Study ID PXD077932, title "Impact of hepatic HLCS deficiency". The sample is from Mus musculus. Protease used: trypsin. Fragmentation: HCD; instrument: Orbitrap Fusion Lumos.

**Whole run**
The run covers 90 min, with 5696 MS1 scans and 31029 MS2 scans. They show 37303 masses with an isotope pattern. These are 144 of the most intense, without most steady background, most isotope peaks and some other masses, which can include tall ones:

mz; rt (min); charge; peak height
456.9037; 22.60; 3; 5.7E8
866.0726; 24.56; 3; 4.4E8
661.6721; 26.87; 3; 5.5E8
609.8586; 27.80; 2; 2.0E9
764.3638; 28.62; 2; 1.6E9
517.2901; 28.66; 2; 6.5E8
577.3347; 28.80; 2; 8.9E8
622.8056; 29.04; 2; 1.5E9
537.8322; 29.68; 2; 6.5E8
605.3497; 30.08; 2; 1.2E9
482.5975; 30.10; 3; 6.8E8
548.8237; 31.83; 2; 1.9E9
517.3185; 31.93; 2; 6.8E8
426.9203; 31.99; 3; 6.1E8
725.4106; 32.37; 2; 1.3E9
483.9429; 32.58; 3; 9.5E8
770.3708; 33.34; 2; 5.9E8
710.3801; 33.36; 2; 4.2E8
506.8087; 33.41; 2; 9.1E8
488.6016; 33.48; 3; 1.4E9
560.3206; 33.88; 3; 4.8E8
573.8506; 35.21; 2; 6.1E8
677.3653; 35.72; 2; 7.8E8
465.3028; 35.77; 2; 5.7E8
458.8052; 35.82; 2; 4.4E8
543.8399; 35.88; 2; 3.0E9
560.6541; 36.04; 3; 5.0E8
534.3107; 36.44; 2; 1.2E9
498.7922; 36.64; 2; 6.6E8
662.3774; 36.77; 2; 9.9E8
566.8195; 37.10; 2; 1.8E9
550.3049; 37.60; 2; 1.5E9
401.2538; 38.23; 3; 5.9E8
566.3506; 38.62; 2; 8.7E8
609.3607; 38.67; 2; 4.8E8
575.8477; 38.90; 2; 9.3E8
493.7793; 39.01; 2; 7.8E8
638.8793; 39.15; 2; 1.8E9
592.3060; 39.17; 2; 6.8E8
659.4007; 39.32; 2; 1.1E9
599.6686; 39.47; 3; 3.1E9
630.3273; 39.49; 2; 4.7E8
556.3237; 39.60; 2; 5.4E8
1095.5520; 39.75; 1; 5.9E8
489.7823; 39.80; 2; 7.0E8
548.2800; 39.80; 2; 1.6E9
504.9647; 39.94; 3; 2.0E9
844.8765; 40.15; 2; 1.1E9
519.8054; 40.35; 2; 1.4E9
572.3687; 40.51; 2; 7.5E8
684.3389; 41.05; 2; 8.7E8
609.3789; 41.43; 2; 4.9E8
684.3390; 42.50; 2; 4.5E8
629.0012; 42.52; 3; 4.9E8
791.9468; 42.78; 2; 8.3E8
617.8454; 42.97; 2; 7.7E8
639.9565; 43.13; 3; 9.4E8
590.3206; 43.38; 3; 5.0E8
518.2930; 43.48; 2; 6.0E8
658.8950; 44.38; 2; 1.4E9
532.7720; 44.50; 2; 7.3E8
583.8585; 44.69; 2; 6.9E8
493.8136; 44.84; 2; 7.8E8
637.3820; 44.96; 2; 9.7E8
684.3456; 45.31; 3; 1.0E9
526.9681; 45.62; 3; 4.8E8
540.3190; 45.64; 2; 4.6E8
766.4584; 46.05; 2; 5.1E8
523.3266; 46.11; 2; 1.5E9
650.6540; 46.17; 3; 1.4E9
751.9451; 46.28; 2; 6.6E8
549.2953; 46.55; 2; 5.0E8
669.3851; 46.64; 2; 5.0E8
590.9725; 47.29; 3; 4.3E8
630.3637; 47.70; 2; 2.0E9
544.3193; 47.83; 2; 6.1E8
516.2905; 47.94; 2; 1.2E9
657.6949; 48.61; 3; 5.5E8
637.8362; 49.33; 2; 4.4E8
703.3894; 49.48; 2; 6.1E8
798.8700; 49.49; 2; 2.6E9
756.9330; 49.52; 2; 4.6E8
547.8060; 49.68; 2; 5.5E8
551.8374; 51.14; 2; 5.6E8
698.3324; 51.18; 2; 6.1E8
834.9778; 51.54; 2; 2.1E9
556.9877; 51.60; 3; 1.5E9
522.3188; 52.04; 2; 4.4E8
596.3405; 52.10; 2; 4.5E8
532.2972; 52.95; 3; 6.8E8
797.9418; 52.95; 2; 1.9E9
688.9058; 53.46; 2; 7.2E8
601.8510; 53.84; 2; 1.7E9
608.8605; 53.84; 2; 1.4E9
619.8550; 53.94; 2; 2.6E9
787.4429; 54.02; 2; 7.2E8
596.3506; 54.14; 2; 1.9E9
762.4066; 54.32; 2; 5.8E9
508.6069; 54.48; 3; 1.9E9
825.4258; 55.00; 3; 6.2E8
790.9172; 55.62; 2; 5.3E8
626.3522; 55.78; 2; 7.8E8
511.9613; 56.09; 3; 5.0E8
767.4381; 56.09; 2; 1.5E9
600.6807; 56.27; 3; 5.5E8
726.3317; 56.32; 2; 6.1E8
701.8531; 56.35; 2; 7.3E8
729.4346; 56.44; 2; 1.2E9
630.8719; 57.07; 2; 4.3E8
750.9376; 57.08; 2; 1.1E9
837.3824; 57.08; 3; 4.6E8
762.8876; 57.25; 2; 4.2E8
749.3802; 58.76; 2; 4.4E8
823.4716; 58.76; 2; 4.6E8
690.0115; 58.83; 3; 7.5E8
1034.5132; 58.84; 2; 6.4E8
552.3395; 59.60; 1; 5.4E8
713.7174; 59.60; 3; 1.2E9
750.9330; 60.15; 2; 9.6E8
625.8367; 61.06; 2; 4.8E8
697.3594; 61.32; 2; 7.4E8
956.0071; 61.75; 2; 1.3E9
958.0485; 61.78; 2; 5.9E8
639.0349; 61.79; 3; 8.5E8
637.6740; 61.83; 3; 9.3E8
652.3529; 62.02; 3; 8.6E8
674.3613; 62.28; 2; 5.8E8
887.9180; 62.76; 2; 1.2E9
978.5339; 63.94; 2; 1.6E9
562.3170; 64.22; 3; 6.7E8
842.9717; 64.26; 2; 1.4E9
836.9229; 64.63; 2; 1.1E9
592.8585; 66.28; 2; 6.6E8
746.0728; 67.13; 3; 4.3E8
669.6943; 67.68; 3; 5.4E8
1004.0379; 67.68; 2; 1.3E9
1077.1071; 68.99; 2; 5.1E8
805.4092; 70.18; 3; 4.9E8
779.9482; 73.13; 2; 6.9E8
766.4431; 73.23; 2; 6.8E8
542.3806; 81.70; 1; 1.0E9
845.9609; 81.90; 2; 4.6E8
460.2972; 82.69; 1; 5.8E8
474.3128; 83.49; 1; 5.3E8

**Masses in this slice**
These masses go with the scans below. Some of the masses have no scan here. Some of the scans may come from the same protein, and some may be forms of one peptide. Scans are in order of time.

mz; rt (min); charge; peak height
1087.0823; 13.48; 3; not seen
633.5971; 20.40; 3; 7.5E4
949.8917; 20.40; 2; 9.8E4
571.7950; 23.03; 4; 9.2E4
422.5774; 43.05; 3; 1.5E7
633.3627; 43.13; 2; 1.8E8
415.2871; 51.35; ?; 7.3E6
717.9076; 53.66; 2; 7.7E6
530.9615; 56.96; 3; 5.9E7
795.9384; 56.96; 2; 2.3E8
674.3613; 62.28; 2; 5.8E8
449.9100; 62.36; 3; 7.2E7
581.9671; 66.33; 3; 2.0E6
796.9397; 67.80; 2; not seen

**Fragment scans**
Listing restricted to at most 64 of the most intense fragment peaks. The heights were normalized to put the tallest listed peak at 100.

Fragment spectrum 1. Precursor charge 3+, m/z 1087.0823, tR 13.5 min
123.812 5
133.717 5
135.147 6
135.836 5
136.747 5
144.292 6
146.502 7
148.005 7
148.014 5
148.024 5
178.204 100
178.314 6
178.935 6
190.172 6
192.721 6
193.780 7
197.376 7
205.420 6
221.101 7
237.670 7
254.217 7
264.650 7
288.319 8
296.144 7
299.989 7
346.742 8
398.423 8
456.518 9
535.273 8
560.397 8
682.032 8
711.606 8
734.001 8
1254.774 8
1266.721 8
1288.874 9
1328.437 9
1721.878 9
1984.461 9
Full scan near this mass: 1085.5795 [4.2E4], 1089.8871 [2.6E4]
First choice: no reliable match

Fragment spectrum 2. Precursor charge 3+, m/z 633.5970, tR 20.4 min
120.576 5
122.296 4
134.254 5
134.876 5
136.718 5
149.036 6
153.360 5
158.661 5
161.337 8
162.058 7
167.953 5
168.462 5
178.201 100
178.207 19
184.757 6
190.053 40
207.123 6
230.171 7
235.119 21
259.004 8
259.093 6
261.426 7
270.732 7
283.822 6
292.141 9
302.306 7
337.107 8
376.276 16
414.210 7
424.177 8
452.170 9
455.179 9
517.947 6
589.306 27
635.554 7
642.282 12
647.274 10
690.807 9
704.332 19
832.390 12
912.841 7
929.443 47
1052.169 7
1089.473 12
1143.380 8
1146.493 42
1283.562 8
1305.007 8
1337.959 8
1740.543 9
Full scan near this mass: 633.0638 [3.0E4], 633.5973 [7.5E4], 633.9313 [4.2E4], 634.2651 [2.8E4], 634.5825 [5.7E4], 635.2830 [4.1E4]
First choice: [+42.0106]-M[+15.9949]EEAPHGC[+57.0215]PGADSAQAGR [high, 99%]
Protein: Cytosolic Fe-S cluster assembly factor NUBP1 (Nubp1, Q9R060)
Matched peaks: a1+ (162.058), b1+ (190.053), int. PHG (292.141), y4-NH3+ (414.210), int. PHGC[+57.0215] (452.170), b4-CH4SO+ (455.179), y6+ (589.306), y13++ (642.282), y14++ (690.807), y7+ (704.332), y9+ (832.390), y10+ (929.443), y11+ (1089.473), y12+ (1146.493), y13+ (1283.562)

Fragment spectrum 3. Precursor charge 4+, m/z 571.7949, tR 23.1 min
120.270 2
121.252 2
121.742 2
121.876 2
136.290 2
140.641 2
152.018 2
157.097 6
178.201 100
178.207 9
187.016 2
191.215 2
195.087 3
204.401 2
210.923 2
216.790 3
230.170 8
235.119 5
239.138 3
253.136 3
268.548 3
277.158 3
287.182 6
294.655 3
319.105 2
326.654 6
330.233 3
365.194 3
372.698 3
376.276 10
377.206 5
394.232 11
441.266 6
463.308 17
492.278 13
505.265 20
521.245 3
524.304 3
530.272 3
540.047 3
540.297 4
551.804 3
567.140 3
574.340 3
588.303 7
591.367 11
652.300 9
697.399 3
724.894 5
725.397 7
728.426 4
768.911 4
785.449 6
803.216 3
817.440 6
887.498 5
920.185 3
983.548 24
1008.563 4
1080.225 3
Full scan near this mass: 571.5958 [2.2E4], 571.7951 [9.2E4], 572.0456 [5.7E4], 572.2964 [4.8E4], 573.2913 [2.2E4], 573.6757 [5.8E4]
First choice: [+229.1629]-M[+15.9949]QM[+15.9949]PSSAGLHPTGHQSK[+229.1629] [high, 99%]
Protein: Ribosome biogenesis regulatory protein homolog (Rrs1, Q9CYH6)
Matched peaks: cleaved tag (230.170), y3-H2O++ (287.182), y1+ (376.276), b1+ (377.206), b2-CH4SO+ (441.266), y2+ (463.308), y7++ (492.278), b2+ (505.265), int. PTGHQ (521.245), y8-H2O++ (551.804), y3-NH3+ (574.340), b3-CH4SO+ (588.303), y3+ (591.367), b3+ (652.300), y12++ (724.894), y12++ 13C (725.397), y4+ (728.426), y5+ (785.449), y7+ (983.548)

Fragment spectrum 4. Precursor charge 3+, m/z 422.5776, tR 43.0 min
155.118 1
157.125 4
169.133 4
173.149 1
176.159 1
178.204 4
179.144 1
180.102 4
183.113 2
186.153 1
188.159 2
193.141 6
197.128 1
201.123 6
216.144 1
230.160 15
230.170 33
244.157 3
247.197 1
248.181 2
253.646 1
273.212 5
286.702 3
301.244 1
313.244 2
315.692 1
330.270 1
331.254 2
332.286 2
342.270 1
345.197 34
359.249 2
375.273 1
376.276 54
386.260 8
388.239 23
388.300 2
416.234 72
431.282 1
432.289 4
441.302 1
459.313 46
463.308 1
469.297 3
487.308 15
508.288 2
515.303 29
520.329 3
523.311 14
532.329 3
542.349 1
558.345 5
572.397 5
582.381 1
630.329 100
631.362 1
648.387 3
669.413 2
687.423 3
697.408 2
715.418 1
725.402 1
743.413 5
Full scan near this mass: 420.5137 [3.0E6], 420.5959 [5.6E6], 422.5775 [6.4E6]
First choice: [+229.1629]-DAVDLM[+15.9949]K[+229.1629] [high, 99%]
Protein: Serine hydrolase BPHL (Bphl, Q8R164)
Matched peaks: cleaved tag (230.170), y2-NH3++ (253.646), b1+ (345.197), y1-NH3+ (359.249), y1+ (376.276), a2+ (388.239), b2+ (416.234), y2-CH4SO+ (459.313), a3+ (487.308), b3+ (515.303), y2+ (523.311), y3-CH4SO+ (572.397), b4+ (630.329), y4-CH4SO+ (687.423), a5+ (715.418), b5-H2O+ (725.402), b5+ (743.413)

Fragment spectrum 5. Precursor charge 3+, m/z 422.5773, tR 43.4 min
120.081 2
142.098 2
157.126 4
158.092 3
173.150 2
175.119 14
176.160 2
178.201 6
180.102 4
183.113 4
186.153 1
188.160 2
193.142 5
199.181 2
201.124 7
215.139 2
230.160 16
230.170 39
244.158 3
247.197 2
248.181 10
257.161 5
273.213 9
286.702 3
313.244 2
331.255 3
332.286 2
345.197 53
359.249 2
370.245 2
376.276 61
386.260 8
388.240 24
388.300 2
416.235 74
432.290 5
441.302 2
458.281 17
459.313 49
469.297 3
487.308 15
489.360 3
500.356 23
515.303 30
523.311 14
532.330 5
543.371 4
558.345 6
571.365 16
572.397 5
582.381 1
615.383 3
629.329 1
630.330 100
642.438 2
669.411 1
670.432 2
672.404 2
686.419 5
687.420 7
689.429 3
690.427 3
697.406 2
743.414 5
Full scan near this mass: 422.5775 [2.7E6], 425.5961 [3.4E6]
The same precursor as scan 4 and at about the same time. Shared peaks include scan 4's b1+, b2+, b3+, b4+, b5+, y1+ and y2+.
First choice: [+229.1629]-DAVDLM[+15.9949]K[+229.1629] [high, 99%]
Protein: Serine hydrolase BPHL (Bphl, Q8R164)
Matched peaks: cleaved tag (230.170), b1+ (345.197), y1-NH3+ (359.249), y1+ (376.276), a2+ (388.240), b2+ (416.235), y2-CH4SO+ (459.313), a3+ (487.308), b3+ (515.303), y2+ (523.311), y3-CH4SO+ (572.397), b4+ (630.330), y4-CH4SO+ (687.420), b5+ (743.414)

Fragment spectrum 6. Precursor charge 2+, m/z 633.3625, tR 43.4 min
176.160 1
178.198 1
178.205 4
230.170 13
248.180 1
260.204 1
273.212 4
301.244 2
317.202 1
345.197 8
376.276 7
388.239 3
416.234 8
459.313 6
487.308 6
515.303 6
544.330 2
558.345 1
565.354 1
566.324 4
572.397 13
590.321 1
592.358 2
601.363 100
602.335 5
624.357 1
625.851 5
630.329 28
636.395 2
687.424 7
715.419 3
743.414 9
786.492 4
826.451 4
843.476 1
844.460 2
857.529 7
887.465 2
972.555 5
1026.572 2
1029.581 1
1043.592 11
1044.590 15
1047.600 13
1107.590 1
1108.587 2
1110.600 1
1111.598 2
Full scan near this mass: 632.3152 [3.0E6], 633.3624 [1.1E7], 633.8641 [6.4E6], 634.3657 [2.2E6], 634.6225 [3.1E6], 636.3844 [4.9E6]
The same neutral mass as scan 5, at another charge and at about the same time. Shared peaks include scan 5's b1+, b2+, b3+, b4+, b5+ and y1+.
First choice: [+229.1629]-DAVDLM[+15.9949]K[+229.1629] [high, 99%]
Protein: Serine hydrolase BPHL (Bphl, Q8R164)
Matched peaks: cleaved tag (230.170), a1+ (317.202), b1+ (345.197), y1+ (376.276), a2+ (388.239), b2+ (416.234), y2-CH4SO+ (459.313), a3+ (487.308), b3+ (515.303), y3-CH4SO+ (572.397), precursor-CH4SO++ (601.363), a4+ (602.335), precursor-H2O++ (624.357), b4+ (630.329), y3+ (636.395), y4-CH4SO+ (687.424), a5+ (715.419), b5+ (743.414), y5-CH4SO+ (786.492), b6-CH4SO+ (826.451), y6-CH4SO+ (857.529)

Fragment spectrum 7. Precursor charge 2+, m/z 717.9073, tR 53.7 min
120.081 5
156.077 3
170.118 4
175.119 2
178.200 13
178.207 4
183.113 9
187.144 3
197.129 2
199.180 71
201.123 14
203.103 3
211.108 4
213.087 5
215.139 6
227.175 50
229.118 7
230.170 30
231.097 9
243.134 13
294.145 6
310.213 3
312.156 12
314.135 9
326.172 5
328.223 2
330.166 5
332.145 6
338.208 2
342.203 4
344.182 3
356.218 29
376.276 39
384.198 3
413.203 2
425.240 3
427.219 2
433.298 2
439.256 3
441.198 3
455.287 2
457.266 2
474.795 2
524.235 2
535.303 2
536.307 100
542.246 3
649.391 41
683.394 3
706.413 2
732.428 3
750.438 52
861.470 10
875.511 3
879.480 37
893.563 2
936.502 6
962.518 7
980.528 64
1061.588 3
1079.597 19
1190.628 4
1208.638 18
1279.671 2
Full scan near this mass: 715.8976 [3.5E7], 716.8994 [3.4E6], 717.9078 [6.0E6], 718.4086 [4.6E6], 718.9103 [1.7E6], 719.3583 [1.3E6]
First choice: LIEVTETIC[+57.0215]K[+229.1629] [high, 99%]
Protein: Protein canopy homolog 3 (Cnpy3, Q9DAU1)
Matched peaks: int. VT-H2O (183.113), int. TI-CO (187.144), int. TI-H2O (197.129), a2+ (199.180), int. VT (201.123), int. TE-CO (203.103), int. EV-H2O (211.108), int. TE-H2O (213.087), int. TI (215.139), b2+ (227.175), int. EV (229.118), cleaved tag (230.170), int. TE (231.097), int. IE (243.134), int. EVT-H2O (312.156), int. TET-H2O (314.135), int. ETI-H2O (326.172), a3+ (328.223), int. EVT (330.166), int. TET (332.145), b3-H2O+ (338.208), int. IEV (342.203), int. ETI (344.182), b3+ (356.218), y1+ (376.276), b4+ (455.287), y2+ (536.307), y3+ (649.391), y4-H2O+ (732.428), y4+ (750.438), y5-H2O+ (861.470), y5+ (879.480), y6-H2O+ (962.518), y6+ (980.528), y7-H2O+ (1061.588), y7+ (1079.597), y8-H2O+ (1190.628), y8+ (1208.638)

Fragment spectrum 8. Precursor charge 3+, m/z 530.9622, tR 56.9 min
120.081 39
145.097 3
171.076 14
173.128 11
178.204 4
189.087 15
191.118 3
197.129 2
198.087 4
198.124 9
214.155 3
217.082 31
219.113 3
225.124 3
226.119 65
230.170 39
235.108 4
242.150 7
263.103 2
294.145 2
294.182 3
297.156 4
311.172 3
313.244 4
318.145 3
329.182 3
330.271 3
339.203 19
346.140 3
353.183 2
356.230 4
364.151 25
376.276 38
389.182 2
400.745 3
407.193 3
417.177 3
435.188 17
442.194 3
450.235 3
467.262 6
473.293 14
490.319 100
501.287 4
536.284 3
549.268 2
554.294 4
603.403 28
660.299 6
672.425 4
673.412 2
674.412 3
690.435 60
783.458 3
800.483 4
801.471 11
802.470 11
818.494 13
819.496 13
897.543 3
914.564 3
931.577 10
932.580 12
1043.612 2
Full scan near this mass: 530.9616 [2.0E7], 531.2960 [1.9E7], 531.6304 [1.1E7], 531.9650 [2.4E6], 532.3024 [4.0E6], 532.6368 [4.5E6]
First choice: TDFAPQLQSLNK[+229.1629] [high, 99%]
Protein: Serine hydrolase BPHL (Bphl, Q8R164)
Matched peaks: imm F (120.081), a2+ (189.087), int. FA-CO (191.118), int. PQ-CO (198.124), int. QL-CO (214.155), b2+ (217.082), int. FA (219.113), int. PQ (226.119), cleaved tag (230.170), int. DF-CO (235.108), int. QL (242.150), int. DF (263.103), int. APQ (297.156), int. LQS-H2O (311.172), int. LQS (329.182), int. PQL (339.203), b3-H2O+ (346.140), b3+ (364.151), y1+ (376.276), y5-H2O++ (400.745), a4+ (407.193), b4-H2O+ (417.177), b4+ (435.188), int. PQLQ (467.262), y2-NH3+ (473.293), y2+ (490.319), int. PQLQS (554.294), y3+ (603.403), b6+ (660.299), y4-H2O+ (672.425), y4-NH3+ (673.412), y4+ (690.435), y5-H2O+ (800.483), y5-NH3+ (801.471), y5-NH3+ 13C (802.470), y5+ (818.494), y5+ 13C (819.496), y6+ (931.577)

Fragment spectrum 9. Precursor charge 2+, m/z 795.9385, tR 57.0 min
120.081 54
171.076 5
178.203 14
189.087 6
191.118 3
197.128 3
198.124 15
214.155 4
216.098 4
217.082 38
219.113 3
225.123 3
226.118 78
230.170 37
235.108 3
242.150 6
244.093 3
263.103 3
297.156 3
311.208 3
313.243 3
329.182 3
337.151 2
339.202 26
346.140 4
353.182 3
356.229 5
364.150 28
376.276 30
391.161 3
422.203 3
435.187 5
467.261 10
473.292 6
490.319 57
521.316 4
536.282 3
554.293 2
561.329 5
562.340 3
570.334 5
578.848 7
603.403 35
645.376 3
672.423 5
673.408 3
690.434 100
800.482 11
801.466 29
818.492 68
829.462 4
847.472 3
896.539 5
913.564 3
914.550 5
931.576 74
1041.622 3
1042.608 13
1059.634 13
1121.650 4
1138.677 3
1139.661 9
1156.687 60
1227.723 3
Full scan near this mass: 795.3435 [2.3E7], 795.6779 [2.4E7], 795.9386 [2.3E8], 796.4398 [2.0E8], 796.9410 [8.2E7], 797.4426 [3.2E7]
Same neutral mass as scan 8, in a different charge state and at about the same time. Recurring here: that scan's b3+, b4+, y1+, y2+, y3+, y4+, y5+ and y6+.
First choice: TDFAPQLQSLNK[+229.1629] [high, 99%]
Protein: Serine hydrolase BPHL (Bphl, Q8R164)
Matched peaks: imm F (120.081), a2+ (189.087), int. FA-CO (191.118), int. PQ-CO (198.124), int. QL-CO (214.155), int. QS (216.098), b2+ (217.082), int. FA (219.113), int. PQ (226.118), cleaved tag (230.170), int. DF-CO (235.108), int. QL (242.150), int. DF (263.103), int. APQ (297.156), int. LQS (329.182), int. PQL (339.202), b3-H2O+ (346.140), b3+ (364.150), y1+ (376.276), b4+ (435.187), int. PQLQ (467.261), y2-NH3+ (473.292), y2+ (490.319), y7-H2O++ (521.316), int. PQLQS (554.293), y8-NH3++ (570.334), y8++ (578.848), y3+ (603.403), y4-H2O+ (672.423), y4-NH3+ (673.408), y4+ (690.434), y5-H2O+ (800.482), y5-NH3+ (801.466), y5+ (818.492), y6-H2O+ (913.564), y6-NH3+ (914.550), y6+ (931.576), y7-H2O+ (1041.622), y7-NH3+ (1042.608), y7+ (1059.634), y8-H2O+ (1138.677), y8-NH3+ (1139.661), y8+ (1156.687), y9+ (1227.723)

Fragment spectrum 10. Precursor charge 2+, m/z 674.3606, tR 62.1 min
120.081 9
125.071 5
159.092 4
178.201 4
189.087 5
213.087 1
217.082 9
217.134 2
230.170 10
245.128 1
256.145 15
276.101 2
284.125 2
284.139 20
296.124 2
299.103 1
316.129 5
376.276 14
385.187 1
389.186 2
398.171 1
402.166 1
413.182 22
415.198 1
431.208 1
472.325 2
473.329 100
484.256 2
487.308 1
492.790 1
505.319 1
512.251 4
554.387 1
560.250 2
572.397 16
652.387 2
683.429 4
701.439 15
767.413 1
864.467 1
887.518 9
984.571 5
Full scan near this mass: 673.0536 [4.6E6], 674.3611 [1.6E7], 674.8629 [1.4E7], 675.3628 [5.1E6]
First choice: SEFPWEVPK[+229.1629] [high, 99%]
Protein: S-adenosylmethionine synthase isoform type-1 (Mat1a, Q91X83)
Matched peaks: imm F (120.081), imm W (159.092), a2+ (189.087), b2+ (217.082), int. FP-CO (217.134), cleaved tag (230.170), int. FP (245.128), int. PW-CO (256.145), int. PW (284.139), int. WE (316.129), y1+ (376.276), int. PWE (413.182), int. WEV (415.198), int. FPW (431.208), y2+ (473.329), y6++ (492.790), int. PWEV (512.251), y3-H2O+ (554.387), int. EFPW (560.250), y3+ (572.397), y4-H2O+ (683.429), y4+ (701.439), y5+ (887.518), y6+ (984.571)

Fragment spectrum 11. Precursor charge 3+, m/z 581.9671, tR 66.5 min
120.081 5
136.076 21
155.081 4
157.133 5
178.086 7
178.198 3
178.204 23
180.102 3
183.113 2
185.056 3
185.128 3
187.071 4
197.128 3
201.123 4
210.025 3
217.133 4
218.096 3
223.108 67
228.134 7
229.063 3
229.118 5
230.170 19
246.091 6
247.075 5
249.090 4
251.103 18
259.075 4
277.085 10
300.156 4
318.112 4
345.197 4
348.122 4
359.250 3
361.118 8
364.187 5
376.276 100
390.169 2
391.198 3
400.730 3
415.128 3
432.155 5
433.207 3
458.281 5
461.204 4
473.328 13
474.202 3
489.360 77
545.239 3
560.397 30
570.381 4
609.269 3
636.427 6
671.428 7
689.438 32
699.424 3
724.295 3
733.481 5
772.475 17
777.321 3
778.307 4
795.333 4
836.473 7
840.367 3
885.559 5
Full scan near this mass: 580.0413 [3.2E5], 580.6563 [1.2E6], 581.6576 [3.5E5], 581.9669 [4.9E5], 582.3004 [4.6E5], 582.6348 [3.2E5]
First choice: SYLNMDAIM[+15.9949]EAIK[+229.1629] [high, 99%]
Protein: Propionyl-CoA carboxylase alpha chain, mitochondrial (Pcca, Q91ZA3)
Matched peaks: imm Y (136.076), int. AI-CO (157.133), int. AI (185.128), int. DA (187.071), int. NM-CO (218.096), a2+ (223.108), int. LN (228.134), cleaved tag (230.170), int. NM (246.091), int. MD (247.075), int. M[+15.9949]E-CO (249.090), b2+ (251.103), int. M[+15.9949]E-H2O (259.075), int. M[+15.9949]E (277.085), int. DAI (300.156), int. MDA (318.112), int. M[+15.9949]EA (348.122), y1-NH3+ (359.250), int. NMD (361.118), b3+ (364.187), y1+ (376.276), int. IM[+15.9949]E (390.169), int. YLN (391.198), int. NMDA (432.155), b4-NH3+ (461.204), int. LNMD (474.202), y2+ (489.360), y3+ (560.397), b5+ (609.269), y4-H2O+ (671.428), y4+ (689.438), b6+ (724.295), y5-CH4SO+ (772.475), b7-H2O+ (777.321), b7-NH3+ (778.307), b7+ (795.333), y5+ (836.473), y6-CH4SO+ (885.559)

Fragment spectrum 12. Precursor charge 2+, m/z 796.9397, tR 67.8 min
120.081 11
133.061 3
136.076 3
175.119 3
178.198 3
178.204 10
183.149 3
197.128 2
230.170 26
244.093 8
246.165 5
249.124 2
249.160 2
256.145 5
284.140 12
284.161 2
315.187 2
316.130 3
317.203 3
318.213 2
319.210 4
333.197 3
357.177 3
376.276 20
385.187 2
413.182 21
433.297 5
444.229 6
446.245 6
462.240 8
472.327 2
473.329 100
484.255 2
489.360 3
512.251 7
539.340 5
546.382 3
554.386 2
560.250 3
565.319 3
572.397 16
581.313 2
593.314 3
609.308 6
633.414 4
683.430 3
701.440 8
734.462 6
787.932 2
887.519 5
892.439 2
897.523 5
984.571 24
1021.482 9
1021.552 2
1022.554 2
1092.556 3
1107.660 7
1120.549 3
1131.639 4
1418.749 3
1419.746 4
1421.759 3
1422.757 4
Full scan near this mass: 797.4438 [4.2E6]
First choice: unassigned

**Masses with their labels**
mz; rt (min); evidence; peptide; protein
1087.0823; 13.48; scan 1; not assigned; -
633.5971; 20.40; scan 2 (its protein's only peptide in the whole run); [+42.0106]-M[+15.9949]EEAPHGC[+57.0215]PGADSAQAGR; Nubp1 (rests on one peptide)
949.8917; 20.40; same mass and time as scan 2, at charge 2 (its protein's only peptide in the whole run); [+42.0106]-M[+15.9949]EEAPHGC[+57.0215]PGADSAQAGR; Nubp1 (rests on one peptide)
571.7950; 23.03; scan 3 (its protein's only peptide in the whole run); [+229.1629]-M[+15.9949]QM[+15.9949]PSSAGLHPTGHQSK[+229.1629]; Rrs1 (rests on one peptide)
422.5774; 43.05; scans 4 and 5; [+229.1629]-DAVDLM[+15.9949]K[+229.1629]; Bphl
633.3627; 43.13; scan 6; [+229.1629]-DAVDLM[+15.9949]K[+229.1629]; Bphl
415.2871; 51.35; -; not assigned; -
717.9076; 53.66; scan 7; LIEVTETIC[+57.0215]K[+229.1629]; Cnpy3
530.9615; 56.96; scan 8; TDFAPQLQSLNK[+229.1629]; Bphl
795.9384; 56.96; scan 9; TDFAPQLQSLNK[+229.1629]; Bphl
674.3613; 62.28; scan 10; SEFPWEVPK[+229.1629]; Mat1a
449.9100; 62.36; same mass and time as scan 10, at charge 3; SEFPWEVPK[+229.1629]; Mat1a
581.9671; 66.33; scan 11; SYLNMDAIM[+15.9949]EAIK[+229.1629]; Pcca
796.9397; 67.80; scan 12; not assigned; -

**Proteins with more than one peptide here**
- Scans 4, 5, 6, 8 and 9: 2 peptides of Serine hydrolase BPHL (Bphl, Q8R164). These scans cover residues 75-86 and 120-126 of its 291 residues.